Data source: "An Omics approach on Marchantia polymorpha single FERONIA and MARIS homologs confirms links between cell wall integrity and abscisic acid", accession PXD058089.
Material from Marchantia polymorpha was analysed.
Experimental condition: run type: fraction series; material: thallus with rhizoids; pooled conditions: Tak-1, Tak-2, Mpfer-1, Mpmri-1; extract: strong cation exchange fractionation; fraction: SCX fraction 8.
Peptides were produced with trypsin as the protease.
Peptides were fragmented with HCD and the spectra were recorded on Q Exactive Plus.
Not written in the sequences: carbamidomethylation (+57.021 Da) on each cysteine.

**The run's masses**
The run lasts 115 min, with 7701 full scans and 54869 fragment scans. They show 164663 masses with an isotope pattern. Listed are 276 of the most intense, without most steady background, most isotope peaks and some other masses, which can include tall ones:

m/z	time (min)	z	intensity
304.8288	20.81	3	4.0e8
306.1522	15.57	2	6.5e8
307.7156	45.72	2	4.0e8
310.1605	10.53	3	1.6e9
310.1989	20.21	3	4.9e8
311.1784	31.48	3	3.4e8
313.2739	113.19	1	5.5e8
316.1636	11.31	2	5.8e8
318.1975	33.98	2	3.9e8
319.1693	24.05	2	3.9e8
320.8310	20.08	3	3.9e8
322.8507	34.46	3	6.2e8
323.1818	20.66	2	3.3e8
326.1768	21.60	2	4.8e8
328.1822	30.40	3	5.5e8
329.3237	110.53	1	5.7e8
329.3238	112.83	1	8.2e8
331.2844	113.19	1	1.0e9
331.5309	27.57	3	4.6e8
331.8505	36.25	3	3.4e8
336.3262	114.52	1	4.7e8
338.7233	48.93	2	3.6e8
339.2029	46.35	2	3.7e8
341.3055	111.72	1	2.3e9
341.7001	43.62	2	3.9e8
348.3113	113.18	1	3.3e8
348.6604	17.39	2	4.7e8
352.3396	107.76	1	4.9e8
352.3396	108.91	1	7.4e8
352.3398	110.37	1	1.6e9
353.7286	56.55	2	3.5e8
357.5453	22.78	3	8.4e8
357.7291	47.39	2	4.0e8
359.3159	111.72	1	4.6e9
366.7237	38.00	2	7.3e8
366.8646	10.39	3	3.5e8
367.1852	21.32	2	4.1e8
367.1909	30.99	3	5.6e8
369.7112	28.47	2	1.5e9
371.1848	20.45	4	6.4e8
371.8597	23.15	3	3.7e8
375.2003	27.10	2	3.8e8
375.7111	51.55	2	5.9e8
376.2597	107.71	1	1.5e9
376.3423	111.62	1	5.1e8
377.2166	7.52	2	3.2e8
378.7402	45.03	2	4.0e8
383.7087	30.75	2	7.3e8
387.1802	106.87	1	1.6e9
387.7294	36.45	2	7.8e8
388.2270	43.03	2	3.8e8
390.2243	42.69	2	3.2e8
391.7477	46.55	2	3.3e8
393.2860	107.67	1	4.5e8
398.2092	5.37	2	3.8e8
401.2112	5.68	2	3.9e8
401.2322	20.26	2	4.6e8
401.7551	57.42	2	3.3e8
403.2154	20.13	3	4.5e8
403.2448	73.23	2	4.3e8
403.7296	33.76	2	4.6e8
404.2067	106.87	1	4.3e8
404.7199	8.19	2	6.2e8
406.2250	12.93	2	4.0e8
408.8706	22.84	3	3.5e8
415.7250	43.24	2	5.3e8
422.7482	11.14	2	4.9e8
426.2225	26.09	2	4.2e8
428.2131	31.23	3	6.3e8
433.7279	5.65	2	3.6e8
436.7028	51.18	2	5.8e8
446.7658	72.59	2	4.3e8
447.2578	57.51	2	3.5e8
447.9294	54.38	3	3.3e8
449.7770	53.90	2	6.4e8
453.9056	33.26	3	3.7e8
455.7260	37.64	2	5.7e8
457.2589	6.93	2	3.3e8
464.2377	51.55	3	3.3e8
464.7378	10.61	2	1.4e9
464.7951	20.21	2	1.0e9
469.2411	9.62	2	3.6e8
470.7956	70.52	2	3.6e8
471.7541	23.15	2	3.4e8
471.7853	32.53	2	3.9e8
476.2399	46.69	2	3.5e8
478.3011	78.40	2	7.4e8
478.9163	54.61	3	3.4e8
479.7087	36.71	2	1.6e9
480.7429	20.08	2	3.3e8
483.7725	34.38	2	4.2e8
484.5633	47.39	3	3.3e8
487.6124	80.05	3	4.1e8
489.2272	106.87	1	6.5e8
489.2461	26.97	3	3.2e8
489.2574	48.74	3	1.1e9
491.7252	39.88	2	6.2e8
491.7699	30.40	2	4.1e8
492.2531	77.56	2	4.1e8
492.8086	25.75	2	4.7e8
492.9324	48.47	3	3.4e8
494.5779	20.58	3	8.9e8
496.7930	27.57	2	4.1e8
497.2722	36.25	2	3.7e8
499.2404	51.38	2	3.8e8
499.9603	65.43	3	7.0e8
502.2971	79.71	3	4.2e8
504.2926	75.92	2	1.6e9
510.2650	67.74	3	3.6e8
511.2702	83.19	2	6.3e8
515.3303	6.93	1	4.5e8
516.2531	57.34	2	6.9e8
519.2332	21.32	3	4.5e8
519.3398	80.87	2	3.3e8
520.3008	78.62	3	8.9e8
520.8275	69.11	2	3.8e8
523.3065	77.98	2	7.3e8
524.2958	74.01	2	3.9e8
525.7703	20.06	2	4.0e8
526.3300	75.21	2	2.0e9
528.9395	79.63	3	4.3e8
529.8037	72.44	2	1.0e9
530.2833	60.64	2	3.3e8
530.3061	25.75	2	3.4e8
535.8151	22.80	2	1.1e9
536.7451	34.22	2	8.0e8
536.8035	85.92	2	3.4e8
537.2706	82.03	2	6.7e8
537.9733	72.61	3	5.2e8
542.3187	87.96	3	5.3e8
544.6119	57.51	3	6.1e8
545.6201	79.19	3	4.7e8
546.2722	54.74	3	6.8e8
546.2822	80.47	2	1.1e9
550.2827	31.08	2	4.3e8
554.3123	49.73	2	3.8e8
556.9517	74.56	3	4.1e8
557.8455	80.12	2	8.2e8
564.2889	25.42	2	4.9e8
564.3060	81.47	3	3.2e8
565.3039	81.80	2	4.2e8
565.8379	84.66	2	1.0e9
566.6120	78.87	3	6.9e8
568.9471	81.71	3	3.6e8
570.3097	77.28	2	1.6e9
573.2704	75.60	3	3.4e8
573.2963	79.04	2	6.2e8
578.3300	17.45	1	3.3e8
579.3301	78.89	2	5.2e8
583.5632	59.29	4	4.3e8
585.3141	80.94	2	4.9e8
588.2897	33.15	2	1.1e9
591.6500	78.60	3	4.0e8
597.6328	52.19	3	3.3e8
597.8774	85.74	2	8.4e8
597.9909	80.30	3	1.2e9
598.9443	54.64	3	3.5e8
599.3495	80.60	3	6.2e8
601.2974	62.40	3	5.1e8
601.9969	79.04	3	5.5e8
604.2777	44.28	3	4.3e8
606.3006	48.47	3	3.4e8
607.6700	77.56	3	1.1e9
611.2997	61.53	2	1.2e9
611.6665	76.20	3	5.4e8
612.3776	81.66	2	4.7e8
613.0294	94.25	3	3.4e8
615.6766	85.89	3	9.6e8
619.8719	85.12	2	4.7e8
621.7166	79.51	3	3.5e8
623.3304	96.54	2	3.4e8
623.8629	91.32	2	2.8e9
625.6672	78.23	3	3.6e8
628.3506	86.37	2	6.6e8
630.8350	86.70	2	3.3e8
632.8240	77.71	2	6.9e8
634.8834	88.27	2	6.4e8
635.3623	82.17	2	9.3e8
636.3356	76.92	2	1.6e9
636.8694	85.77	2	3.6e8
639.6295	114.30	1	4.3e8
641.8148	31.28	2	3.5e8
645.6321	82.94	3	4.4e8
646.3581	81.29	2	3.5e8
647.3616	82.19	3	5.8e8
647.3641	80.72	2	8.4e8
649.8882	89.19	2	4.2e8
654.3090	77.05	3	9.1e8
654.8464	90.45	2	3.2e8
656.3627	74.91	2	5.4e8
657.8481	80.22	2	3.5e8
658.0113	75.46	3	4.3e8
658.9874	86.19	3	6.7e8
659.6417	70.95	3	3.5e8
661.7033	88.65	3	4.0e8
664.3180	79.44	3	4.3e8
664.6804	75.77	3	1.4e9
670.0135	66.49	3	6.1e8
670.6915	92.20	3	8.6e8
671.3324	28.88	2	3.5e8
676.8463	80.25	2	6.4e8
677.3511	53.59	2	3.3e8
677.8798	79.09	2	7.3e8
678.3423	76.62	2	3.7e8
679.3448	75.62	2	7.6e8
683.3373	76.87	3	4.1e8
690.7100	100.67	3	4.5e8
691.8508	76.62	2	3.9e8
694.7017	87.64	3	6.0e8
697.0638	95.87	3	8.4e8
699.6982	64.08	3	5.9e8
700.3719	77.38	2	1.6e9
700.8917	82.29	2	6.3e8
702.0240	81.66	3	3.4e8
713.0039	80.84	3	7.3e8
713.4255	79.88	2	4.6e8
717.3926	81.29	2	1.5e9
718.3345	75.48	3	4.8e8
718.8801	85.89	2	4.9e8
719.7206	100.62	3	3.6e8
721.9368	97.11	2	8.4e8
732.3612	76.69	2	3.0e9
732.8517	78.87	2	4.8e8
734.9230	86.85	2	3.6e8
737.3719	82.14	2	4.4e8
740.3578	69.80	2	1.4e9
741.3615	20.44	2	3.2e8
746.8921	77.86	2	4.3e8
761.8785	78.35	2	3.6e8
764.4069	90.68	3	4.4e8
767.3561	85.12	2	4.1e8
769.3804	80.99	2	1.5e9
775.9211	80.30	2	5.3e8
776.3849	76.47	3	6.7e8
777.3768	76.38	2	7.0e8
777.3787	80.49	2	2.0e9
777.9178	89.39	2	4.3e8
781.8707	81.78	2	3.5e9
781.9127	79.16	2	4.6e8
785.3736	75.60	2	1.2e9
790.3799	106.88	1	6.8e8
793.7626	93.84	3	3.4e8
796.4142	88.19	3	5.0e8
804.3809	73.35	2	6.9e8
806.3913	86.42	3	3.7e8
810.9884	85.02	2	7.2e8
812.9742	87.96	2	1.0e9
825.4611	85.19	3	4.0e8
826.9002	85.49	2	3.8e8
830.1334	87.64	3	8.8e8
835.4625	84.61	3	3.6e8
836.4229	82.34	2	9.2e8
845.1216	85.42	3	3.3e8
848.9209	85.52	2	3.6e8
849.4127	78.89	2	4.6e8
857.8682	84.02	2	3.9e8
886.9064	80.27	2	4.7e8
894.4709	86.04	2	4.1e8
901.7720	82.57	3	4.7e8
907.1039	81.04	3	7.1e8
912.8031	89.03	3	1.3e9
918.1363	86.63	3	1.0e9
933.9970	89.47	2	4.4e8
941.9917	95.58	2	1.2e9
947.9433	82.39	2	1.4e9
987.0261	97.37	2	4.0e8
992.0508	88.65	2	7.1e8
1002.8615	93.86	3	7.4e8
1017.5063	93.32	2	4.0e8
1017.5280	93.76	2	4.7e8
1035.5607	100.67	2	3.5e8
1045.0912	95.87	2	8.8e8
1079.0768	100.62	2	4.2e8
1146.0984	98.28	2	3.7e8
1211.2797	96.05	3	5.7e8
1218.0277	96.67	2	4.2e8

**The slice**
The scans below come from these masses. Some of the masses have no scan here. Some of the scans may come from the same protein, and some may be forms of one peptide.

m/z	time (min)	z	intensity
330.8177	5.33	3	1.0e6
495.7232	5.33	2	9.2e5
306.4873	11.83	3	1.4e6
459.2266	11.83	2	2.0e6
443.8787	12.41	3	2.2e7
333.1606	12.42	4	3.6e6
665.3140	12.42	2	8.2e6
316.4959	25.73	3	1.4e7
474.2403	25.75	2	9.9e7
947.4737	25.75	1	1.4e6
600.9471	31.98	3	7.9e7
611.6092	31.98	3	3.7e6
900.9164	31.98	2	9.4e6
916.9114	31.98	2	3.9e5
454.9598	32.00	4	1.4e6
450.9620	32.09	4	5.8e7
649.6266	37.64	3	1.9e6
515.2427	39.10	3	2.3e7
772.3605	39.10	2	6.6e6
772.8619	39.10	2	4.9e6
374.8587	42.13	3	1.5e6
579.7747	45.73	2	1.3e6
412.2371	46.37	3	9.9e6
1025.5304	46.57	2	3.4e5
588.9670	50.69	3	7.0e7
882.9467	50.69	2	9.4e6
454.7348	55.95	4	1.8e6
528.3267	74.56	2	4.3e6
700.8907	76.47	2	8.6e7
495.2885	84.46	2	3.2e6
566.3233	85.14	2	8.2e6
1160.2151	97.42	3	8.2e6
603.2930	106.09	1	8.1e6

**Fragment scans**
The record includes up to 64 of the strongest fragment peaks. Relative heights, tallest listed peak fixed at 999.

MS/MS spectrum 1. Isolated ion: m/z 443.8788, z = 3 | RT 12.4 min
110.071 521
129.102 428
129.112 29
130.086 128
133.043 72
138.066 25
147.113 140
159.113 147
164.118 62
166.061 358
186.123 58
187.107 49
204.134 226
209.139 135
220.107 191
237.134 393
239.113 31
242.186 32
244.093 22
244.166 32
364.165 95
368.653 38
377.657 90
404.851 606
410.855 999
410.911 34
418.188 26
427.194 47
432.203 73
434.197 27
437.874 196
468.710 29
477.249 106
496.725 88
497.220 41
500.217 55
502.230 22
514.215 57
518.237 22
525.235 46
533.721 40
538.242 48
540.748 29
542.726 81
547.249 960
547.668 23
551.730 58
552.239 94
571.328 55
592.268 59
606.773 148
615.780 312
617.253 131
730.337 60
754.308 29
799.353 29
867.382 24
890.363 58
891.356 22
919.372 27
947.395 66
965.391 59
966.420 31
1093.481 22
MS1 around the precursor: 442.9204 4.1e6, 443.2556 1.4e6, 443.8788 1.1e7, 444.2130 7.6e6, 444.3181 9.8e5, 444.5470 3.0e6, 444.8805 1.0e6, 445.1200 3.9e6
Match: VHTERDDLCGK (almost certain)
Source protein: MD-2-related lipid-recognition domain-containing protein (AXG93_2381s1300, A0A176VNE0)
What each peak is: 147.113 is y1+ | 204.134 is y2+ | 364.165 is y3+ | 477.249 is y4+ | 592.268 is y5+ | 432.203 is y7++ | 496.725 is y8++ | 1093.481 is y9+ | 547.249 is y9++ | 615.780 is y10++ | 410.855 is y10+++ | 237.134 is b2+ | 427.194 is b7++ | 129.102 is y1-H2O+ | 130.086 is y1-NH3+ | 186.123 is y2-H2O+ | 187.107 is y2-NH3+ | 538.242 is y9-H2O++ | 606.773 is y10-H2O++ | 418.188 is b7-H2O++ | 209.139 is a2+ | 437.874 is precursor-H2O+++ | 239.113 is internal HT | 110.071 is imm. H | 129.112 is imm. R | 133.043 is imm. C(cam)

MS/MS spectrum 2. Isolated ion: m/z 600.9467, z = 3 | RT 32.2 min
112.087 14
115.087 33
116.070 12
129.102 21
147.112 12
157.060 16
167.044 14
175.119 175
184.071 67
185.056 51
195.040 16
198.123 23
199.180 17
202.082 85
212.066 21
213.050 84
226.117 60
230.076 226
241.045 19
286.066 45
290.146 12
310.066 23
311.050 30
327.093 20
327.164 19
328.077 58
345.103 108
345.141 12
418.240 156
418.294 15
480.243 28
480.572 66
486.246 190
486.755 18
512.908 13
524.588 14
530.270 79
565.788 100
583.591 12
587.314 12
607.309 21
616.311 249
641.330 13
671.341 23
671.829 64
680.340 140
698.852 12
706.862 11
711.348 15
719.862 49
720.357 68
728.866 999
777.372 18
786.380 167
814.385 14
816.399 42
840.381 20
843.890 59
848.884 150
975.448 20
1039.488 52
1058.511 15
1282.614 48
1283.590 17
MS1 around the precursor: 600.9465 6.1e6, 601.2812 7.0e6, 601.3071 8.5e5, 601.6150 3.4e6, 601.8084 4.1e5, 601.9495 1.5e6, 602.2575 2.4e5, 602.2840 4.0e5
Match: NDDPQTASRPWDKDR (almost certain)
Source protein: 3-oxoacyl-[acyl-carrier-protein] synthase I, chloroplastic (AXG93_1200s1550, A0A176WKY2)
What each peak is: 175.119 is y1+ | 290.146 is y2+ | 418.240 is y3+ | 816.399 is y6+ | 486.755 is y7++ | 530.270 is y8++ | 565.788 is y9++ | 616.311 is y10++ | 680.340 is y11++ | 728.866 is y12++ | 486.246 is y12+++ | 786.380 is y13++ | 524.588 is y13+++ | 843.890 is y14++ | 230.076 is b2+ | 345.103 is b3+ | 607.309 is y10-H2O++ | 671.341 is y11-H2O++ | 671.829 is y11-NH3++ | 719.862 is y12-H2O++ | 720.357 is y12-NH3++ | 777.372 is y13-H2O++ | 212.066 is b2-H2O+ | 213.050 is b2-NH3+ | 327.093 is b3-H2O+ | 328.077 is b3-NH3+ | 202.082 is a2+ | 198.123 is internal PQ-CO | 226.117 is internal PQ | 327.164 is internal PQT | 641.330 is internal PQTASR | 112.087 is imm. R-NH3

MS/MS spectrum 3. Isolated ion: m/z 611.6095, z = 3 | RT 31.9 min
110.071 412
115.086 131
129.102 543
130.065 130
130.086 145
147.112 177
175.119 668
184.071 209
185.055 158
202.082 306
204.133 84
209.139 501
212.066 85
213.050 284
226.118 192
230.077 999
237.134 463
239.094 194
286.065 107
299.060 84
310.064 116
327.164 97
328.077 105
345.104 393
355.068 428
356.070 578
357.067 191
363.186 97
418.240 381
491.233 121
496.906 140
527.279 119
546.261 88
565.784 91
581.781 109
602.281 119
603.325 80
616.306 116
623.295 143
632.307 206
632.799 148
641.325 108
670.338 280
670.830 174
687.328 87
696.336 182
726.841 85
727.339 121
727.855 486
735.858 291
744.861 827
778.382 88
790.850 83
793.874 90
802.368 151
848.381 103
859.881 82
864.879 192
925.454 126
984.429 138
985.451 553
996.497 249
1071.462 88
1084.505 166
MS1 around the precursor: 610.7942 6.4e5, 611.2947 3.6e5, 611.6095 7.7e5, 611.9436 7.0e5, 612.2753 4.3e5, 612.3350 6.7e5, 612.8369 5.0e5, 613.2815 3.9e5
Relative to scan 2, the neutral mass is about 31.99 Da heavier. Shared peaks include that scan's b2+, b3+, y1+ and y3+. Shifted by that mass, divided by the ion's charge: that scan's y6+ to 848.381, y8++ to 546.261, y9++ to 581.781, y10++ to 632.307, y11++ to 696.336.
Match: NDDPQTASRPW[Dioxidation]DKDR (highly likely)
Source protein: 3-oxoacyl-[acyl-carrier-protein] synthase I, chloroplastic (AXG93_1200s1550, A0A176WKY2)
What each peak is: 175.119 is y1+ | 418.240 is y3+ | 848.381 is y6+ | 546.261 is y8++ | 581.781 is y9++ | 632.307 is y10++ | 696.336 is y11++ | 744.861 is y12++ | 802.368 is y13++ | 859.881 is y14++ | 230.077 is b2+ | 345.104 is b3+ | 623.295 is y10-H2O++ | 687.328 is y11-H2O++ | 735.858 is y12-H2O++ | 212.066 is b2-H2O+ | 213.050 is b2-NH3+ | 328.077 is b3-NH3+ | 202.082 is a2+ | 226.118 is internal PQ | 327.164 is internal PQT

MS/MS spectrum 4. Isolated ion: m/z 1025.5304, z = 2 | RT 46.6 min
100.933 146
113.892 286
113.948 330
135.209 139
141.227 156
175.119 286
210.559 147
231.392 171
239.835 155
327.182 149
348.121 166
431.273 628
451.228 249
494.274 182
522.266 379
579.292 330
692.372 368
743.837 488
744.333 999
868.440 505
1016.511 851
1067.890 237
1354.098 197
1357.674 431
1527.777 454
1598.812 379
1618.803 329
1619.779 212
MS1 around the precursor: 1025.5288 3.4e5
Match: ALEHAGLGGENLNQVDKQR at M+1 (highly likely)
Source protein: 3-oxoacyl-[acyl-carrier-protein] synthase I, chloroplastic (AXG93_1200s1550, A0A176WKY2)
What each peak is: 175.119 is y1+ | 431.273 is y3+ | 1357.674 is y12+ | 1527.777 is y14+ | 1598.812 is y15+ | 868.440 is y16++ | 451.228 is b4+ | 522.266 is b5+ | 579.292 is b6+ | 692.372 is b7+ | 1618.803 is b16+ | 494.274 is a5+ | 1016.511 is precursor-NH3++

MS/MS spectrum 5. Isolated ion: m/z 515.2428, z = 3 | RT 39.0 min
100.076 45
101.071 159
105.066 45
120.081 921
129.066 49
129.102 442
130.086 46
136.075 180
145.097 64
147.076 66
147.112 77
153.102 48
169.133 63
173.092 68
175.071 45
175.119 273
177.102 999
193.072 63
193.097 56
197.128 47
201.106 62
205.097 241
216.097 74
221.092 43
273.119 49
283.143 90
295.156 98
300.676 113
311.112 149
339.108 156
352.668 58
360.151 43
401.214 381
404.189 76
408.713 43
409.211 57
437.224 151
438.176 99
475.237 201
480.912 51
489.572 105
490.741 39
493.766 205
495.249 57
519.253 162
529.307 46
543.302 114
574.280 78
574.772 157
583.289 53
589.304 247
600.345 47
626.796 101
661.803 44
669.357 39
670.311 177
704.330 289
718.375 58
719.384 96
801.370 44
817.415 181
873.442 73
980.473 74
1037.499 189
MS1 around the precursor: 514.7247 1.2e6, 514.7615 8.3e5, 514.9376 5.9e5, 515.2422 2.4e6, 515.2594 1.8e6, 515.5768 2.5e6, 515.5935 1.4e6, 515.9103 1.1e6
Match: GFSSQGYIDGKNDR (almost certain)
Source protein: 3-oxoacyl-[acyl-carrier-protein] synthase I, chloroplastic (AXG93_1200s1550, A0A176WKY2)
What each peak is: 175.119 is y1+ | 404.189 is y3+ | 589.304 is y5+ | 295.156 is y5++ | 704.330 is y6+ | 352.668 is y6++ | 817.415 is y7+ | 409.211 is y7++ | 980.473 is y8+ | 490.741 is y8++ | 1037.499 is y9+ | 519.253 is y9++ | 626.796 is y11++ | 670.311 is y12++ | 205.097 is b2+ | 273.119 is y2-NH3+ | 574.280 is y10-H2O++ | 574.772 is y10-NH3++ | 661.803 is y12-NH3++ | 177.102 is a2+ | 147.076 is internal SS-CO | 175.071 is internal SS | 193.097 is internal GY-CO | 216.097 is internal SQ | 221.092 is internal GY | 360.151 is internal SSQG | 101.071 is imm. Q | 120.081 is imm. F | 136.075 is imm. Y

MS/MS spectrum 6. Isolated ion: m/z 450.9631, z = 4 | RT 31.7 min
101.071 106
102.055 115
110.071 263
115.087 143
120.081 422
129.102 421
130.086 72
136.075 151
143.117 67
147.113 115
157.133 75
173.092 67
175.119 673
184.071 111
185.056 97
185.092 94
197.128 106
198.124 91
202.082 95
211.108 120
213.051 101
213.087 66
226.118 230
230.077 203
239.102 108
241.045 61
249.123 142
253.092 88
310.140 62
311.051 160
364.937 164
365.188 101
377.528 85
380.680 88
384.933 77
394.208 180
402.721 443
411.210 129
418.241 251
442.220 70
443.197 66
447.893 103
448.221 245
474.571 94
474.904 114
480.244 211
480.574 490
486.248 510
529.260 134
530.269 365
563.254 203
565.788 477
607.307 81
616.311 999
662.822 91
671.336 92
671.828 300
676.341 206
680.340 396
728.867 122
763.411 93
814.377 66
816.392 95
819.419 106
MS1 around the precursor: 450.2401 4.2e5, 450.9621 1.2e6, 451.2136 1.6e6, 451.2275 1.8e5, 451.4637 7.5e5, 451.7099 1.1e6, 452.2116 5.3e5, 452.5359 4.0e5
The same neutral mass as scan 2, in a different charge state. Shared peaks include that scan's y3+, y6+, y8++, y9++, y10++, y11++, y12++ and y12+++.
Match: NDDPQTASRPWDKDR (almost certain)
Source protein: 3-oxoacyl-[acyl-carrier-protein] synthase I, chloroplastic (AXG93_1200s1550, A0A176WKY2)
What each peak is: 175.119 is y1+ | 418.241 is y3+ | 816.392 is y6+ | 530.269 is y8++ | 565.788 is y9++ | 377.528 is y9+++ | 616.311 is y10++ | 411.210 is y10+++ | 680.340 is y11++ | 728.867 is y12++ | 486.248 is y12+++ | 364.937 is y12++++ | 230.077 is b2+ | 607.307 is y10-H2O++ | 671.336 is y11-H2O++ | 671.828 is y11-NH3++ | 213.051 is b2-NH3+ | 202.082 is a2+ | 173.092 is internal TA | 185.092 is internal DP-CO | 198.124 is internal PQ-CO | 213.087 is internal DP | 226.118 is internal PQ | 101.071 is imm. Q | 365.188 is y12++++ isotope

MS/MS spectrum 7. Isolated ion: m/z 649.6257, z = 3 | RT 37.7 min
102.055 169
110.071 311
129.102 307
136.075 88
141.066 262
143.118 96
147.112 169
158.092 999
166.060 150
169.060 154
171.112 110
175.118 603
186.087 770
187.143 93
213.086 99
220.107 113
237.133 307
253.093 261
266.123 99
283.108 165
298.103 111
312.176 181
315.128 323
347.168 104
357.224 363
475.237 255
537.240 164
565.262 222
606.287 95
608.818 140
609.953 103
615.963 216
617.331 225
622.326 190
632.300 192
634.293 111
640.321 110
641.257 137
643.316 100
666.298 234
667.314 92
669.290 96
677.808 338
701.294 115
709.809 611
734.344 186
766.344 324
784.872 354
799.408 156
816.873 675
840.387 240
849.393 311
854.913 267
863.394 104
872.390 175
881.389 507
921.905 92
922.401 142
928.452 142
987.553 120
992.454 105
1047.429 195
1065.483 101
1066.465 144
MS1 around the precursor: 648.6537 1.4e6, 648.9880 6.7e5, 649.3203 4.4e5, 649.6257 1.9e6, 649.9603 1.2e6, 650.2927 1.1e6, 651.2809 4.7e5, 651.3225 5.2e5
Match: NAETLSSDHEM[Oxidation]QLYHR (almost certain)
Source protein: NB-ARC domain-containing protein (Mp_3g09150, A0AAF6AYY4)
What each peak is: 175.118 is y1+ | 312.176 is y2+ | 475.237 is y3+ | 992.454 is y7+ | 565.262 is y8++ | 666.298 is y10++ | 709.809 is y11++ | 766.344 is y12++ | 816.873 is y13++ | 881.389 is y14++ | 186.087 is b2+ | 315.128 is b3+ | 634.293 is y10-CH4SO++ | 677.808 is y11-CH4SO++ | 701.294 is y11-NH3++ | 734.344 is y12-CH4SO++ | 784.872 is y13-CH4SO++ | 849.393 is y14-CH4SO++ | 872.390 is y14-H2O++ | 169.060 is b2-NH3+ | 298.103 is b3-NH3+ | 158.092 is a2+ | 253.093 is internal DH | 102.055 is imm. E | 110.071 is imm. H | 136.075 is imm. Y

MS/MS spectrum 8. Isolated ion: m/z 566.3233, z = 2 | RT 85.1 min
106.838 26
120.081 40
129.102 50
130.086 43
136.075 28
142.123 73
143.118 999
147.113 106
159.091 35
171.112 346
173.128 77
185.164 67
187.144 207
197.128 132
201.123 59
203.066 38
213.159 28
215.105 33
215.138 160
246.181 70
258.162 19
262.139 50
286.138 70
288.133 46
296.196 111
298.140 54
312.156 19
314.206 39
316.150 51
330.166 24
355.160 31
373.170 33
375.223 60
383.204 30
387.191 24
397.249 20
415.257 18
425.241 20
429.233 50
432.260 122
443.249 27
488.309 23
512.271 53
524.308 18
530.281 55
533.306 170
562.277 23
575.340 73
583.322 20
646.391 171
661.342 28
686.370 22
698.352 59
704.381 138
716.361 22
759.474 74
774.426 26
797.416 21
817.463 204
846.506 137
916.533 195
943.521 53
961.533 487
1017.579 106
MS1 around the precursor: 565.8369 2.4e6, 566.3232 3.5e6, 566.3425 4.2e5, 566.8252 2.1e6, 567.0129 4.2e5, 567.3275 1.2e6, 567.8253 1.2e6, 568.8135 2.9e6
Match: AVDSLLTWVK (almost certain)
Source protein: Ribosomal L1 domain-containing protein 1 (Mp_1g11260, A0AAF6ANY6)
What each peak is: 147.113 is y1+ | 246.181 is y2+ | 432.260 is y3+ | 533.306 is y4+ | 646.391 is y5+ | 759.474 is y6+ | 846.506 is y7+ | 961.533 is y8+ | 171.112 is b2+ | 286.138 is b3+ | 373.170 is b4+ | 129.102 is y1-H2O+ | 130.086 is y1-NH3+ | 943.521 is y8-H2O+ | 355.160 is b4-H2O+ | 143.118 is a2+ | 173.128 is internal SL-CO | 201.123 is internal SL | 203.066 is internal DS | 288.133 is internal TW | 298.140 is internal DSL-H2O | 316.150 is internal DSL | 415.257 is internal SLLT | 429.233 is internal DSLL | 159.091 is imm. W
Probable second peptide in the scan: ITVIESLLDK/2 at m/z 565.84, with 215.138 is b2+ | 262.139 is y2+ | 314.206 is b3+ | 375.223 is y3+ | 488.309 is y4+ | 575.340 is y5+ | 704.381 is y6+ | 817.463 is y7+ | 916.533 is y8+ | 1017.579 is y9+

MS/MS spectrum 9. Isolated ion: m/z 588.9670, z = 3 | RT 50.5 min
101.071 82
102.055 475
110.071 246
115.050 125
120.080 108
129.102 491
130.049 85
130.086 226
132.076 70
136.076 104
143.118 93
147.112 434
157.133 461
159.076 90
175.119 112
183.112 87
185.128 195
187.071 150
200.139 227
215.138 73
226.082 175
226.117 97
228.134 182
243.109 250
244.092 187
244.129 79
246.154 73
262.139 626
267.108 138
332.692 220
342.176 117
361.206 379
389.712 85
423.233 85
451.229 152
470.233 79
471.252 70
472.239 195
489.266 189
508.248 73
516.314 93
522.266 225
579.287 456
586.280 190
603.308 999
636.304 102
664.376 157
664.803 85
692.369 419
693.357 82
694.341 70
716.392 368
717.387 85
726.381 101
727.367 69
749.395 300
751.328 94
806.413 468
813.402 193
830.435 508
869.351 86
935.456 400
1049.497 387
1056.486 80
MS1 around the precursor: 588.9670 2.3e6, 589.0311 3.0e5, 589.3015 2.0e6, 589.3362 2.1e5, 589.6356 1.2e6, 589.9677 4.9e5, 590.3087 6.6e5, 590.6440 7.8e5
Match: ALEHAGLGGENLNQVDK (almost certain)
Source protein: 3-oxoacyl-[acyl-carrier-protein] synthase I, chloroplastic (AXG93_1200s1550, A0A176WKY2)
What each peak is: 147.112 is y1+ | 262.139 is y2+ | 361.206 is y3+ | 489.266 is y4+ | 603.308 is y5+ | 716.392 is y6+ | 830.435 is y7+ | 185.128 is b2+ | 451.229 is b4+ | 226.117 is b4++ | 522.266 is b5+ | 579.287 is b6+ | 692.369 is b7+ | 749.395 is b8+ | 806.413 is b9+ | 935.456 is b10+ | 1049.497 is b11+ | 129.102 is y1-H2O+ | 130.086 is y1-NH3+ | 244.129 is y2-H2O+ | 471.252 is y4-H2O+ | 472.239 is y4-NH3+ | 586.280 is y5-NH3+ | 813.402 is y7-NH3+ | 1056.486 is y10-NH3+ | 157.133 is a2+ | 423.233 is a4+ | 664.376 is a7+ | 115.050 is internal GG | 159.076 is internal GE-CO | 187.071 is internal GE | 200.139 is internal NL-CO | 226.082 is internal EN-H2O | 228.134 is internal NL | 243.109 is internal NQ | 244.092 is internal EN | 267.108 is internal EH | 342.176 is internal NLN | 470.233 is internal NLNQ | 101.071 is imm. Q | 102.055 is imm. E | 110.071 is imm. H

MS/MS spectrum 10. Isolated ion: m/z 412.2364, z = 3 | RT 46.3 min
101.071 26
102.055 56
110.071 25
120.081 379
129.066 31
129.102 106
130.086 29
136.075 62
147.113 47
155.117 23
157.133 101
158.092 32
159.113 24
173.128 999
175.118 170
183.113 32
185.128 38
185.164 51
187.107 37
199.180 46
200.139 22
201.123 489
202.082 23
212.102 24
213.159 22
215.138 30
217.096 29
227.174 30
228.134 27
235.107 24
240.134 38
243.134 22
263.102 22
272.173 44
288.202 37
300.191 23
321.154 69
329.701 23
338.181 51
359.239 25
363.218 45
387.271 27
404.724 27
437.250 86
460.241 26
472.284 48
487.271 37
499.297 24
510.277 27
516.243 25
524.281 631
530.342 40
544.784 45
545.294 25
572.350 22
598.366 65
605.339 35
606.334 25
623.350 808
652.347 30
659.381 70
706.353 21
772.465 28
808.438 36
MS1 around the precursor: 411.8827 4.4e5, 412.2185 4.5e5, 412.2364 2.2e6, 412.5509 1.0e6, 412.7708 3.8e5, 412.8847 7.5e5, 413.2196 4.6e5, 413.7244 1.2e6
Match: AIIEGVAAHTPR (highly likely)
Source protein: Ribosomal L1 domain-containing protein 1 (Mp_1g11260, A0AAF6ANY6)
What each peak is: 175.118 is y1+ | 272.173 is y2+ | 510.277 is y4+ | 652.347 is y6+ | 808.438 is y8+ | 404.724 is y8++ | 185.128 is b2+ | 158.092 is y1-NH3+ | 460.241 is y9-H2O++ | 157.133 is a2+ | 102.055 is imm. E | 110.071 is imm. H

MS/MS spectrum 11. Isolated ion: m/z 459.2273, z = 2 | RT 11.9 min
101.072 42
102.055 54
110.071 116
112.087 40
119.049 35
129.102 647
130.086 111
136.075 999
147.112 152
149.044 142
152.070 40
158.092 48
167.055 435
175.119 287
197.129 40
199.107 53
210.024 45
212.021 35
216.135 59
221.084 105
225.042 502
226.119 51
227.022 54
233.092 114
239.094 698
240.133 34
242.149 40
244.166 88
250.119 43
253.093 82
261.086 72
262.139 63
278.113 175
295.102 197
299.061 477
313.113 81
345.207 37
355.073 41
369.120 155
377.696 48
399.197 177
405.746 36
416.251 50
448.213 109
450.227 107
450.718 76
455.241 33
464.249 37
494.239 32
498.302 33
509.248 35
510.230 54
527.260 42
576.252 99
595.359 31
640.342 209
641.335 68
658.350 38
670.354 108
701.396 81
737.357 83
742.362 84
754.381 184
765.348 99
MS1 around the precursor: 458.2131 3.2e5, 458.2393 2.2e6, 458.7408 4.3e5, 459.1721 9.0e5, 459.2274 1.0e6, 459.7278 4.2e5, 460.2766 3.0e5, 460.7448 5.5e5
Match: YNLQHDK (almost certain)
Source protein: a variant or close relative of NB-ARC domain-containing protein (Mp_3g09150, A0AAF6AYY4)
What each peak is: 147.112 is y1+ | 262.139 is y2+ | 399.197 is y3+ | 527.260 is y4+ | 640.342 is y5+ | 754.381 is y6+ | 377.696 is y6++ | 278.113 is b2+ | 129.102 is y1-H2O+ | 130.086 is y1-NH3+ | 509.248 is y4-H2O+ | 510.230 is y4-NH3+ | 737.357 is y6-NH3+ | 261.086 is b2-NH3+ | 250.119 is a2+ | 450.227 is precursor-H2O++ | 450.718 is precursor-NH3++ | 101.072 is imm. Q | 110.071 is imm. H | 136.075 is imm. Y

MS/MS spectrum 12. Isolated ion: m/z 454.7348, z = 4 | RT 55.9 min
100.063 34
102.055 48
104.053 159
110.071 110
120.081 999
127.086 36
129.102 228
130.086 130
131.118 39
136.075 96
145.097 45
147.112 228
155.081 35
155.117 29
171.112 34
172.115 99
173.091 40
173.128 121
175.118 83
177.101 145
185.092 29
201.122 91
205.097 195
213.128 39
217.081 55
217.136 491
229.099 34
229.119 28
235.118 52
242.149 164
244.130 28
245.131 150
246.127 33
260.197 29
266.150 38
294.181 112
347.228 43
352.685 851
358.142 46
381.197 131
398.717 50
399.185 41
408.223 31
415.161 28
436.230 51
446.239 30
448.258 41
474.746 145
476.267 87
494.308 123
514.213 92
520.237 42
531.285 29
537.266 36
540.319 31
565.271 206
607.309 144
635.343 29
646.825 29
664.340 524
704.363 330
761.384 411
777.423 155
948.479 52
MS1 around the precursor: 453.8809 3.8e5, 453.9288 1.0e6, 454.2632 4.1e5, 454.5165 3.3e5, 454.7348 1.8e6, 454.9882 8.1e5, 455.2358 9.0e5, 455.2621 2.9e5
Match: LQPSVDDLSETHPHLK (highly likely)
Source protein: NB-ARC domain-containing protein (Mp_3g09150, A0AAF6AYY4)
What each peak is: 147.112 is y1+ | 260.197 is y2+ | 494.308 is y4+ | 948.479 is y8+ | 474.746 is y8++ | 531.285 is y9++ | 242.149 is b2+ | 129.102 is y1-H2O+ | 130.086 is y1-NH3+ | 408.223 is b4-H2O+ | 102.055 is imm. E | 110.071 is imm. H

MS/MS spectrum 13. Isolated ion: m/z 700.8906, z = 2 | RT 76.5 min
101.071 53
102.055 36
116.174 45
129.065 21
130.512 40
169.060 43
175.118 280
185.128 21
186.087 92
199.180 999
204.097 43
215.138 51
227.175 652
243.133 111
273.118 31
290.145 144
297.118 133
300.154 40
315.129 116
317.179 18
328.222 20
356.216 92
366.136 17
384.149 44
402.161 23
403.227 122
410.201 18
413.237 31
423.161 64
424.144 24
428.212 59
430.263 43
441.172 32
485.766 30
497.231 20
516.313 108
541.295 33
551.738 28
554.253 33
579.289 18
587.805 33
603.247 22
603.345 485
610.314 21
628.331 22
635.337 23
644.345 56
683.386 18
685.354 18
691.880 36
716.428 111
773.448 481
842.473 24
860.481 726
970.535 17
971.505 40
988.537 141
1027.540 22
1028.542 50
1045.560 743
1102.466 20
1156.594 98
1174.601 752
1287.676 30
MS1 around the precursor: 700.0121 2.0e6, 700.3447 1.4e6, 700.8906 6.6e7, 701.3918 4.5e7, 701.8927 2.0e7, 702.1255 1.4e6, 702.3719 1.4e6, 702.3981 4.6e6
Match: LLEGQSGISLIDR (almost certain)
Source protein: 3-oxoacyl-[acyl-carrier-protein] synthase I, chloroplastic (AXG93_1200s1550, A0A176WKY2)
What each peak is: 175.118 is y1+ | 290.145 is y2+ | 403.227 is y3+ | 516.313 is y4+ | 603.345 is y5+ | 716.428 is y6+ | 773.448 is y7+ | 860.481 is y8+ | 988.537 is y9+ | 1045.560 is y10+ | 1174.601 is y11+ | 587.805 is y11++ | 1287.676 is y12+ | 644.345 is y12++ | 227.175 is b2+ | 356.216 is b3+ | 413.237 is b4+ | 541.295 is b5+ | 628.331 is b6+ | 685.354 is b7+ | 273.118 is y2-NH3+ | 842.473 is y8-H2O+ | 970.535 is y9-H2O+ | 971.505 is y9-NH3+ | 485.766 is y9-H2O++ | 1027.540 is y10-H2O+ | 1028.542 is y10-NH3+ | 1156.594 is y11-H2O+ | 579.289 is y11-NH3++ | 635.337 is y12-H2O++ | 610.314 is b6-H2O+ | 199.180 is a2+ | 328.222 is a3+ | 691.880 is precursor-H2O++ | 186.087 is internal GQ | 215.138 is internal LE-CO | 243.133 is internal LE | 297.118 is internal EGQ-H2O | 300.154 is internal LEG | 315.129 is internal EGQ | 402.161 is internal EGQS | 428.212 is internal LEGQ | 101.071 is imm. Q | 102.055 is imm. E

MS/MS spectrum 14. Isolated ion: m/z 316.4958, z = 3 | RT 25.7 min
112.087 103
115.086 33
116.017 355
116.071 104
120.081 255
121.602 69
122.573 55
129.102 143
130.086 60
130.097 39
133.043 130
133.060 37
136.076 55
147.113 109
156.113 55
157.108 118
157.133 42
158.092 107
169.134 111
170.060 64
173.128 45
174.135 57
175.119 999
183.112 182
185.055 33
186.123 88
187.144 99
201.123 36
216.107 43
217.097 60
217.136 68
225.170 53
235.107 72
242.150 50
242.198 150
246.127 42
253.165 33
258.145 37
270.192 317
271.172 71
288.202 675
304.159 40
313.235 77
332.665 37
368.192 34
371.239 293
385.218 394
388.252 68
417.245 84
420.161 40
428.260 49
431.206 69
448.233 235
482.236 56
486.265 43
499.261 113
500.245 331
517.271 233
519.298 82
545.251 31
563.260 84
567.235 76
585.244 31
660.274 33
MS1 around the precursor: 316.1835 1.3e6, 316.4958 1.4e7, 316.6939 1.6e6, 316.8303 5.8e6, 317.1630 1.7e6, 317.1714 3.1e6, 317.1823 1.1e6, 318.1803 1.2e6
Match: RLDDCLR (almost certain)
Source protein: 3-oxoacyl-[acyl-carrier-protein] synthase I, chloroplastic (AXG93_1200s1550, A0A176WKY2)
What each peak is: 175.119 is y1+ | 288.202 is y2+ | 448.233 is y3+ | 563.260 is y4+ | 270.192 is b2+ | 385.218 is b3+ | 500.245 is b4+ | 660.274 is b5+ | 157.108 is y1-H2O+ | 158.092 is y1-NH3+ | 431.206 is y3-NH3+ | 216.107 is y3-NH3++ | 545.251 is y4-H2O+ | 253.165 is b2-NH3+ | 368.192 is b3-NH3+ | 482.236 is b4-H2O+ | 242.198 is a2+ | 112.087 is imm. R-NH3 | 133.043 is imm. C(cam)

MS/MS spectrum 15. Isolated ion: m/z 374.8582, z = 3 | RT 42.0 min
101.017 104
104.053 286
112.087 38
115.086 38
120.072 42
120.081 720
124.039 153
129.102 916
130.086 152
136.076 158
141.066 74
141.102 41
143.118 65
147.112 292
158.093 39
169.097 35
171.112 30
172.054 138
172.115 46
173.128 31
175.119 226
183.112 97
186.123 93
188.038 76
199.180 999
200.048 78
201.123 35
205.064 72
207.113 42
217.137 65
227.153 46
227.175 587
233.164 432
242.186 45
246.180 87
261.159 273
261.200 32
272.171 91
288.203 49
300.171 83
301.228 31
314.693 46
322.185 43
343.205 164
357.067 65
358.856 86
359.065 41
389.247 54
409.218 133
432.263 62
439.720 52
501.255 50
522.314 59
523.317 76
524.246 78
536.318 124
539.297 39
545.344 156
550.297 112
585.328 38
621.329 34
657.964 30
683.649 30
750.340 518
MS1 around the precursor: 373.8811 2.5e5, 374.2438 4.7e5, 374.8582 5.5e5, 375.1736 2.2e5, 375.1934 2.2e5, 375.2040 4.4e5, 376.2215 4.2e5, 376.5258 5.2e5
Match: MLKPEDSFR (highly likely)
Source protein: NB-ARC domain-containing protein (Mp_3g09150, A0AAF6AYY4)
What each peak is: 175.119 is y1+ | 322.185 is y2+ | 409.218 is y3+ | 524.246 is y4+ | 750.340 is y6+ | 439.720 is y7++ | 158.093 is y1-NH3+ | 217.137 is a2+ | 104.053 is imm. M | 112.087 is imm. R-NH3 | 120.081 is imm. F

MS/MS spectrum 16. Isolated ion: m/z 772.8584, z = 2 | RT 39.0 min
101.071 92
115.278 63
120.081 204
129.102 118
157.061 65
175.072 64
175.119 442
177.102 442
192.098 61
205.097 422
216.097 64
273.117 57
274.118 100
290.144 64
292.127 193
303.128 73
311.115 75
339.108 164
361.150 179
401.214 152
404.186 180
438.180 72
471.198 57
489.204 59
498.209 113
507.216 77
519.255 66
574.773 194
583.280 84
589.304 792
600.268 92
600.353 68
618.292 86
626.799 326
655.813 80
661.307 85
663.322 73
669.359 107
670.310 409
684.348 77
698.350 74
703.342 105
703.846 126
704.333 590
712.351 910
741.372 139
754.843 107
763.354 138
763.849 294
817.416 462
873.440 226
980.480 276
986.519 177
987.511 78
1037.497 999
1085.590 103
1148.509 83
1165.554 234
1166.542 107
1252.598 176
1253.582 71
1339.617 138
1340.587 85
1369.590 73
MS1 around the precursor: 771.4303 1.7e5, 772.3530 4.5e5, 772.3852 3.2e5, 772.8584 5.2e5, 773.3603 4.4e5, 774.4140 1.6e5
Match: GFSSQGYIDGKNDR at M+1 (almost certain)
Source protein: 3-oxoacyl-[acyl-carrier-protein] synthase I, chloroplastic (AXG93_1200s1550, A0A176WKY2)
What each peak is: 175.119 is y1+ | 290.144 is y2+ | 404.186 is y3+ | 589.304 is y5+ | 704.333 is y6+ | 817.416 is y7+ | 980.480 is y8+ | 1037.497 is y9+ | 519.255 is y9++ | 1165.554 is y10+ | 583.280 is y10++ | 1252.598 is y11+ | 626.799 is y11++ | 1339.617 is y12+ | 670.310 is y12++ | 205.097 is b2+ | 292.127 is b3+ | 507.216 is b5+ | 1369.590 is b13+ | 273.117 is y2-NH3+ | 574.773 is y10-NH3++ | 618.292 is y11-NH3++ | 661.307 is y12-H2O++ | 274.118 is b3-H2O+ | 361.150 is b4-H2O+ | 489.204 is b5-H2O+ | 177.102 is a2+ | 763.354 is precursor-H2O++ | 763.849 is precursor-NH3++ | 157.061 is internal SS-H2O | 175.072 is internal SS | 216.097 is internal SQ | 303.128 is internal SSQ | 101.071 is imm. Q | 120.081 is imm. F

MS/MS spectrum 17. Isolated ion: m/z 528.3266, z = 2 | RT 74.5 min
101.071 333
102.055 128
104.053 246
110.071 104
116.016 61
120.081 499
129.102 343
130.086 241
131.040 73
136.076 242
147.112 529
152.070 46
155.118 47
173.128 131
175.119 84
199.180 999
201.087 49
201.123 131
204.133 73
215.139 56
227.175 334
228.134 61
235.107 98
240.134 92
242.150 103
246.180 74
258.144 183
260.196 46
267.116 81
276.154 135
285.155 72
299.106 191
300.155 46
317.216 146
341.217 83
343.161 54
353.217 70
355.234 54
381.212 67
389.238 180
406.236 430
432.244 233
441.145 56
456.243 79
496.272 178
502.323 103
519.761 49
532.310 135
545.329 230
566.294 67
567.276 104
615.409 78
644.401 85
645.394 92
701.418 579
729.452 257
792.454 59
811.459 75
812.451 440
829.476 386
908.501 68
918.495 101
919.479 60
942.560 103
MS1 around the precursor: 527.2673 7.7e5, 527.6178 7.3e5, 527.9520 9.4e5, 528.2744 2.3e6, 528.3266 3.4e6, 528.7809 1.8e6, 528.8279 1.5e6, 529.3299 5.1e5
Match: LLQGVIDAVK (almost certain)
Source protein: NB-ARC domain-containing protein (Mp_3g09150, A0AAF6AYY4)
What each peak is: 147.112 is y1+ | 246.180 is y2+ | 317.216 is y3+ | 432.244 is y4+ | 545.329 is y5+ | 644.401 is y6+ | 701.418 is y7+ | 829.476 is y8+ | 942.560 is y9+ | 227.175 is b2+ | 355.234 is b3+ | 129.102 is y1-H2O+ | 130.086 is y1-NH3+ | 811.459 is y8-H2O+ | 812.451 is y8-NH3+ | 406.236 is y8-H2O++ | 792.454 is b8-H2O+ | 199.180 is a2+ | 242.150 is internal LQ | 285.155 is internal QGV | 300.155 is internal IDA | 101.071 is imm. Q

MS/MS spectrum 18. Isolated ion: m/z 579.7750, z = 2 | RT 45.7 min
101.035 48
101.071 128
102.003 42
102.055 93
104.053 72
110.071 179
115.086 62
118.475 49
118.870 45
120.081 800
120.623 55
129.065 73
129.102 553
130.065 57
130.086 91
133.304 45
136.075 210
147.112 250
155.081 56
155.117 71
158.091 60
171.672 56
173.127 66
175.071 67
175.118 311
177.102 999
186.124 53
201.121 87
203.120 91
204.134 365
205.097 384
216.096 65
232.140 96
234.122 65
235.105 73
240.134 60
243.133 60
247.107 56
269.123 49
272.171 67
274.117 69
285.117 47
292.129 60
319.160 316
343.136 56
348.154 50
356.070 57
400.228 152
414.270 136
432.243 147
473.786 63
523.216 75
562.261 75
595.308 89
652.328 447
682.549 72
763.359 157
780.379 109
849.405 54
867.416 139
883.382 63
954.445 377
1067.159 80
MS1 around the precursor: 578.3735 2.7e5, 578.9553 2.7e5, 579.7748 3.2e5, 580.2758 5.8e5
Compared with scan 5, the neutral mass is about 385.17 Da lighter. Shared peaks include that scan's b2+. Shifted by that mass: that scan's y5+ to 204.134 (y2+ here), y6+ to 319.160 (y3+ here), y7+ to 432.243 (y4+ here), y8+ to 595.308 (y5+ here), y9+ to 652.328 (y6+ here).
Match: GFSSQGYIDGK (almost certain)
Source protein: 3-oxoacyl-[acyl-carrier-protein] synthase I, chloroplastic (AXG93_1200s1550, A0A176WKY2)
What each peak is: 147.112 is y1+ | 204.134 is y2+ | 319.160 is y3+ | 432.243 is y4+ | 595.308 is y5+ | 652.328 is y6+ | 780.379 is y7+ | 867.416 is y8+ | 954.445 is y9+ | 205.097 is b2+ | 292.129 is b3+ | 129.102 is y1-H2O+ | 130.086 is y1-NH3+ | 186.124 is y2-H2O+ | 763.359 is y7-NH3+ | 849.405 is y8-H2O+ | 274.117 is b3-H2O+ | 177.102 is a2+ | 175.071 is internal SS | 216.096 is internal SQ | 235.105 is internal FS | 101.071 is imm. Q | 120.081 is imm. F | 136.075 is imm. Y

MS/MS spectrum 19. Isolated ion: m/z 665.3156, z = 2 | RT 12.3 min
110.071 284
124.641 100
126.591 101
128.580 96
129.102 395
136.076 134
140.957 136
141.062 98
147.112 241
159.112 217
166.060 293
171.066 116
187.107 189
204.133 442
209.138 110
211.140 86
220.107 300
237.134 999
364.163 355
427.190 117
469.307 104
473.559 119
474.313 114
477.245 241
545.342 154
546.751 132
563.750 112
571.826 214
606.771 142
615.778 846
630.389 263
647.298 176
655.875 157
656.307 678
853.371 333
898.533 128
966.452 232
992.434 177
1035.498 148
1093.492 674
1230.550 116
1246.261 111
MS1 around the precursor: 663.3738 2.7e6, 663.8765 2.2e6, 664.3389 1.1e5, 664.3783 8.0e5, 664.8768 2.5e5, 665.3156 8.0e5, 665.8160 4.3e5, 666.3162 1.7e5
Same neutral mass as scan 1, in a different charge state and at about the same time. The peaks in common include scan 1's b2+, b7++, y1+, y2+, y3+, y4+, y9+ and y10++.
Match: VHTERDDLCGK (almost certain)
Source protein: MD-2-related lipid-recognition domain-containing protein (AXG93_2381s1300, A0A176VNE0)
What each peak is: 147.112 is y1+ | 204.133 is y2+ | 364.163 is y3+ | 477.245 is y4+ | 992.434 is y8+ | 1093.492 is y9+ | 1230.550 is y10+ | 615.778 is y10++ | 237.134 is b2+ | 853.371 is b7+ | 427.190 is b7++ | 966.452 is b8+ | 563.750 is b9++ | 129.102 is y1-H2O+ | 187.107 is y2-NH3+ | 606.771 is y10-H2O++ | 209.138 is a2+ | 656.307 is precursor-H2O++ | 110.071 is imm. H

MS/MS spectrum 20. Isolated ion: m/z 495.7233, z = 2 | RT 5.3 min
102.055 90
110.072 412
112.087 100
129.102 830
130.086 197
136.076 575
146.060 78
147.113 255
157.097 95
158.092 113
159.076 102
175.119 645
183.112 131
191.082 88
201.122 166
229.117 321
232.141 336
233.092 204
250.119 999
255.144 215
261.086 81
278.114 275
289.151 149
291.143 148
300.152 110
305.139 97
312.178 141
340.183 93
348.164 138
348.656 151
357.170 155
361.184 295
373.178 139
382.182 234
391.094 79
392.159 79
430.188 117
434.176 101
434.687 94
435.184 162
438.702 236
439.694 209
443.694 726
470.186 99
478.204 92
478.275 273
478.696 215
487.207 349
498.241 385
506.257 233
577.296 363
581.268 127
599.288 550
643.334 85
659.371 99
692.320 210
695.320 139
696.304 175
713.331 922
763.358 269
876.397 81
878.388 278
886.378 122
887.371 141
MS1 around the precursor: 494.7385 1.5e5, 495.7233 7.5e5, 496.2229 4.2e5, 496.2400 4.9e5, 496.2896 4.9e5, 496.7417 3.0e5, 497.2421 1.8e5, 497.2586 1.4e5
Match: NYNTHEGR (almost certain)
Source protein: Ribosomal L1 domain-containing protein 1 (Mp_1g11260, A0AAF6ANY6)
What each peak is: 175.119 is y1+ | 232.141 is y2+ | 361.184 is y3+ | 498.241 is y4+ | 599.288 is y5+ | 300.152 is y5++ | 713.331 is y6+ | 357.170 is y6++ | 876.397 is y7+ | 438.702 is y7++ | 278.114 is b2+ | 392.159 is b3+ | 158.092 is y1-NH3+ | 291.143 is y5-H2O++ | 695.320 is y6-H2O+ | 696.304 is y6-NH3+ | 348.164 is y6-H2O++ | 348.656 is y6-NH3++ | 430.188 is y7-NH3++ | 261.086 is b2-NH3+ | 250.119 is a2+ | 487.207 is precursor-NH3++ | 102.055 is imm. E | 110.072 is imm. H | 112.087 is imm. R-NH3 | 136.076 is imm. Y

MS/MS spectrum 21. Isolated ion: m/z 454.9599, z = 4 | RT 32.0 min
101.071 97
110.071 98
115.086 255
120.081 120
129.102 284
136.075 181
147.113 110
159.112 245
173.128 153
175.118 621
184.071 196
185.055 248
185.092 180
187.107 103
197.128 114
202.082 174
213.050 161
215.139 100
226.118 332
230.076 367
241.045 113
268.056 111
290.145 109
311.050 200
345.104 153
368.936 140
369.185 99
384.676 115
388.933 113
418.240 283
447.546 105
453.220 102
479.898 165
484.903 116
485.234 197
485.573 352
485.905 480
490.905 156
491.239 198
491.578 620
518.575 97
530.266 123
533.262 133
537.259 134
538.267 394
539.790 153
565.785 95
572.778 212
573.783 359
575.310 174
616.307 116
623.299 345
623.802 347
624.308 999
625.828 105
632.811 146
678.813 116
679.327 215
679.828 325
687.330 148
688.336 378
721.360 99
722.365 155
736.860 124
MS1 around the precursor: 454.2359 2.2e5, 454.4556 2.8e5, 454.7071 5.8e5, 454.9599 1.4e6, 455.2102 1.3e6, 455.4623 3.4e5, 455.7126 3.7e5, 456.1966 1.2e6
Relative to scan 6, this peptide measures about 15.99 Da heavier. Recurring here: that scan's b2+, y1+ and y3+. Moved by the same mass, divided by the ion's charge: scan 6's y8++ to 538.267, y9++ to 573.783, y10++ to 624.308, y11++ to 688.336, y12++ to 736.860.
Match: NDDPQTASRPW[Oxidation]DKDR (more likely than not) or NDDPQTASRP[Oxidation]WDKDR (less likely)
Source protein: 3-oxoacyl-[acyl-carrier-protein] synthase I, chloroplastic (AXG93_1200s1550, A0A176WKY2), if the peptide is right
What each peak is for the first candidate: 175.118 is y1+ | 290.145 is y2+ | 418.240 is y3+ | 533.262 is y4+ | 538.267 is y8++ | 573.783 is y9++ | 624.308 is y10++ | 688.336 is y11++ | 736.860 is y12++ | 491.578 is y12+++ | 368.936 is y12++++ | 230.076 is b2+ | 345.104 is b3+ | 679.327 is y11-H2O++ | 679.828 is y11-NH3++ | 213.050 is b2-NH3+ | 202.082 is a2+ | 485.234 is internal PQTAS | 101.071 is imm. Q | 369.185 is y12++++ isotope

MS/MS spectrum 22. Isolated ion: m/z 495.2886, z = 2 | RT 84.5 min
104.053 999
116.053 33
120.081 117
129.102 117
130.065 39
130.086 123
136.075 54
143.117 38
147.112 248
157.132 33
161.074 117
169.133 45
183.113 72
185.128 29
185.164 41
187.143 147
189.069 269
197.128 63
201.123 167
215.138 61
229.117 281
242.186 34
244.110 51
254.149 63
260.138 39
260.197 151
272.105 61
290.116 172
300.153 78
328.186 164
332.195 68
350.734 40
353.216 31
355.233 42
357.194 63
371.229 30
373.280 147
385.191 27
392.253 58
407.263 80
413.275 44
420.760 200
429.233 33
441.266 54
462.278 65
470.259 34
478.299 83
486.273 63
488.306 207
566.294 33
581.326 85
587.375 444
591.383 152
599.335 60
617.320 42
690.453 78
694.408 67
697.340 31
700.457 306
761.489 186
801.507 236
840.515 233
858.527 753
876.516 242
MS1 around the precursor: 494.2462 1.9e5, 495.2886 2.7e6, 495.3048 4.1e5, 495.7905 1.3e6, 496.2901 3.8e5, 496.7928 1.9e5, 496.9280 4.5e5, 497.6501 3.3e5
Match: MGTLVDLLK (almost certain)
Source protein: Helicase C-terminal domain-containing protein (AXG93_773s1050, A0A176W9V2)
What each peak is: 147.112 is y1+ | 260.197 is y2+ | 373.280 is y3+ | 488.306 is y4+ | 587.375 is y5+ | 700.457 is y6+ | 350.734 is y6++ | 801.507 is y7+ | 858.527 is y8+ | 189.069 is b2+ | 290.116 is b3+ | 129.102 is y1-H2O+ | 130.086 is y1-NH3+ | 242.186 is y2-H2O+ | 392.253 is y7-H2O++ | 840.515 is y8-H2O+ | 420.760 is y8-H2O++ | 272.105 is b3-H2O+ | 385.191 is b4-H2O+ | 161.074 is a2+ | 187.143 is internal TL-CO | 197.128 is internal TL-H2O | 201.123 is internal DL-CO | 215.138 is internal TL | 229.117 is internal DL | 328.186 is internal LVD | 371.229 is internal GTLV | 429.233 is internal TLVD | 104.053 is imm. M

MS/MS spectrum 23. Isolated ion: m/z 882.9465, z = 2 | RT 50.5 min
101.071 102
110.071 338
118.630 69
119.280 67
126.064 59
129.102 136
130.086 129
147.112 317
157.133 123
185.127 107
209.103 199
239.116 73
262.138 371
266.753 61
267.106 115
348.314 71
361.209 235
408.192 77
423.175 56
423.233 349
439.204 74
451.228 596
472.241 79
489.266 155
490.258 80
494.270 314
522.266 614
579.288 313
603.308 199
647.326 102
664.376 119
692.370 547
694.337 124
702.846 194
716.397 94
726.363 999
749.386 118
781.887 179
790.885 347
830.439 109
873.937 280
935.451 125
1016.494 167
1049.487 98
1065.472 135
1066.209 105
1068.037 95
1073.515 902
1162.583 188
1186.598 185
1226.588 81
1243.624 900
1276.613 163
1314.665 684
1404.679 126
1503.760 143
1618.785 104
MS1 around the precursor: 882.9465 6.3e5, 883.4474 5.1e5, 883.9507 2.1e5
The same neutral mass as scan 9, in a different charge state and at about the same time. Recurring here: that scan's b11+, y1+, y2+, y3+, y4+, y5+, y6+ and y7+.
Match: ALEHAGLGGENLNQVDK (almost certain)
Source protein: 3-oxoacyl-[acyl-carrier-protein] synthase I, chloroplastic (AXG93_1200s1550, A0A176WKY2)
What each peak is: 147.112 is y1+ | 262.138 is y2+ | 361.209 is y3+ | 489.266 is y4+ | 603.308 is y5+ | 716.397 is y6+ | 830.439 is y7+ | 1016.494 is y9+ | 1073.515 is y10+ | 1186.598 is y11+ | 1243.624 is y12+ | 1314.665 is y13+ | 726.363 is y14++ | 790.885 is y15++ | 185.127 is b2+ | 451.228 is b4+ | 522.266 is b5+ | 579.288 is b6+ | 692.370 is b7+ | 749.386 is b8+ | 935.451 is b10+ | 1049.487 is b11+ | 1162.583 is b12+ | 1276.613 is b13+ | 1404.679 is b14+ | 702.846 is b14++ | 1503.760 is b15+ | 1618.785 is b16+ | 129.102 is y1-H2O+ | 130.086 is y1-NH3+ | 472.241 is y4-NH3+ | 1226.588 is y12-NH3+ | 781.887 is y15-H2O++ | 694.337 is b14-NH3++ | 157.133 is a2+ | 423.233 is a4+ | 494.270 is a5+ | 664.376 is a7+ | 873.937 is precursor-H2O++ | 209.103 is internal HA | 267.106 is internal EH | 101.071 is imm. Q | 110.071 is imm. H

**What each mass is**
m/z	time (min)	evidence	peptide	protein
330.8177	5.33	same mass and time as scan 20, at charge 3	NYNTHEGR	Ribosomal L1 domain-containing protein 1 (A0AAF6ANY6)
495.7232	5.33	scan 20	NYNTHEGR	Ribosomal L1 domain-containing protein 1 (A0AAF6ANY6)
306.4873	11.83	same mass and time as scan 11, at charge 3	YNLQHDK	a variant or close relative of NB-ARC domain-containing protein (A0AAF6AYY4)
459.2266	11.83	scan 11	YNLQHDK	a variant or close relative of NB-ARC domain-containing protein (A0AAF6AYY4)
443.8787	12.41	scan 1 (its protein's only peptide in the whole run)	VHTERDDLCGK	MD-2-related lipid-recognition domain-containing protein (A0A176VNE0) (rests on one peptide)
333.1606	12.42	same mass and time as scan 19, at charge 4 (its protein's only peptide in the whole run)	VHTERDDLCGK	MD-2-related lipid-recognition domain-containing protein (A0A176VNE0) (rests on one peptide)
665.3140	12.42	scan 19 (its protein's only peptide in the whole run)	VHTERDDLCGK	MD-2-related lipid-recognition domain-containing protein (A0A176VNE0) (rests on one peptide)
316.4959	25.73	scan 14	RLDDCLR	3-oxoacyl-[acyl-carrier-protein] synthase I, chloroplastic (A0A176WKY2)
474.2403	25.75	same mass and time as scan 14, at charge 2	RLDDCLR	3-oxoacyl-[acyl-carrier-protein] synthase I, chloroplastic (A0A176WKY2)
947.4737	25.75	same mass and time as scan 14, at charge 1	RLDDCLR	3-oxoacyl-[acyl-carrier-protein] synthase I, chloroplastic (A0A176WKY2)
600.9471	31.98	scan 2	NDDPQTASRPWDKDR	3-oxoacyl-[acyl-carrier-protein] synthase I, chloroplastic (A0A176WKY2)
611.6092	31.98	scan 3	NDDPQTASRPW[Dioxidation]DKDR	3-oxoacyl-[acyl-carrier-protein] synthase I, chloroplastic (A0A176WKY2)
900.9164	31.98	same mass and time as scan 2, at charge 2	NDDPQTASRPWDKDR	3-oxoacyl-[acyl-carrier-protein] synthase I, chloroplastic (A0A176WKY2)
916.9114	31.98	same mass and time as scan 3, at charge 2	NDDPQTASRPW[Dioxidation]DKDR	3-oxoacyl-[acyl-carrier-protein] synthase I, chloroplastic (A0A176WKY2)
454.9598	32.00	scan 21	NDDPQTASRPW[Oxidation]DKDR (uncertain)	3-oxoacyl-[acyl-carrier-protein] synthase I, chloroplastic (A0A176WKY2), if the peptide is right
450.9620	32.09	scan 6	NDDPQTASRPWDKDR	3-oxoacyl-[acyl-carrier-protein] synthase I, chloroplastic (A0A176WKY2)
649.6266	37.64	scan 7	NAETLSSDHEM[Oxidation]QLYHR	NB-ARC domain-containing protein (A0AAF6AYY4)
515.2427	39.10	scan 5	GFSSQGYIDGKNDR	3-oxoacyl-[acyl-carrier-protein] synthase I, chloroplastic (A0A176WKY2)
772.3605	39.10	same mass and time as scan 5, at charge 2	GFSSQGYIDGKNDR	3-oxoacyl-[acyl-carrier-protein] synthase I, chloroplastic (A0A176WKY2)
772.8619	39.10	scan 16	GFSSQGYIDGKNDR at M+1	3-oxoacyl-[acyl-carrier-protein] synthase I, chloroplastic (A0A176WKY2)
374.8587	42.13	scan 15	MLKPEDSFR	NB-ARC domain-containing protein (A0AAF6AYY4)
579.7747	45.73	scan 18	GFSSQGYIDGK	3-oxoacyl-[acyl-carrier-protein] synthase I, chloroplastic (A0A176WKY2)
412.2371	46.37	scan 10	AIIEGVAAHTPR	Ribosomal L1 domain-containing protein 1 (A0AAF6ANY6)
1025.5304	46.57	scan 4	ALEHAGLGGENLNQVDKQR at M+1	3-oxoacyl-[acyl-carrier-protein] synthase I, chloroplastic (A0A176WKY2)
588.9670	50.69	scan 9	ALEHAGLGGENLNQVDK	3-oxoacyl-[acyl-carrier-protein] synthase I, chloroplastic (A0A176WKY2)
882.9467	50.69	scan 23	ALEHAGLGGENLNQVDK	3-oxoacyl-[acyl-carrier-protein] synthase I, chloroplastic (A0A176WKY2)
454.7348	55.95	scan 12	LQPSVDDLSETHPHLK	NB-ARC domain-containing protein (A0AAF6AYY4)
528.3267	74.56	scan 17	LLQGVIDAVK	NB-ARC domain-containing protein (A0AAF6AYY4)
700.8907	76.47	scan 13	LLEGQSGISLIDR	3-oxoacyl-[acyl-carrier-protein] synthase I, chloroplastic (A0A176WKY2)
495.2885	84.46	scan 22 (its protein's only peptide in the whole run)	MGTLVDLLK	Helicase C-terminal domain-containing protein (A0A176W9V2) (rests on one peptide)
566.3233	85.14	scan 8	AVDSLLTWVK	Ribosomal L1 domain-containing protein 1 (A0AAF6ANY6)
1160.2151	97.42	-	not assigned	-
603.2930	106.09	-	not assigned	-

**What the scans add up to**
- Scans 2, 3, 4, 5, 6, 9, 13, 14, 16, 18 and 23: 7 peptides of 3-oxoacyl-[acyl-carrier-protein] synthase I, chloroplastic (AXG93_1200s1550, A0A176WKY2). These scans cover residues 92-104, 120-140, 149-167 and 280-294 of its 480 residues. Scan 21 may belong here too.
- Scans 7, 11, 12, 15 and 17: 5 peptides of NB-ARC domain-containing protein (Mp_3g09150, A0AAF6AYY4) or of its close relatives.
- Scans 8, 10 and 20: 3 peptides of Ribosomal L1 domain-containing protein 1 (Mp_1g11260, A0AAF6ANY6). These scans cover residues 12-21, 114-121 and 207-218 of its 252 residues.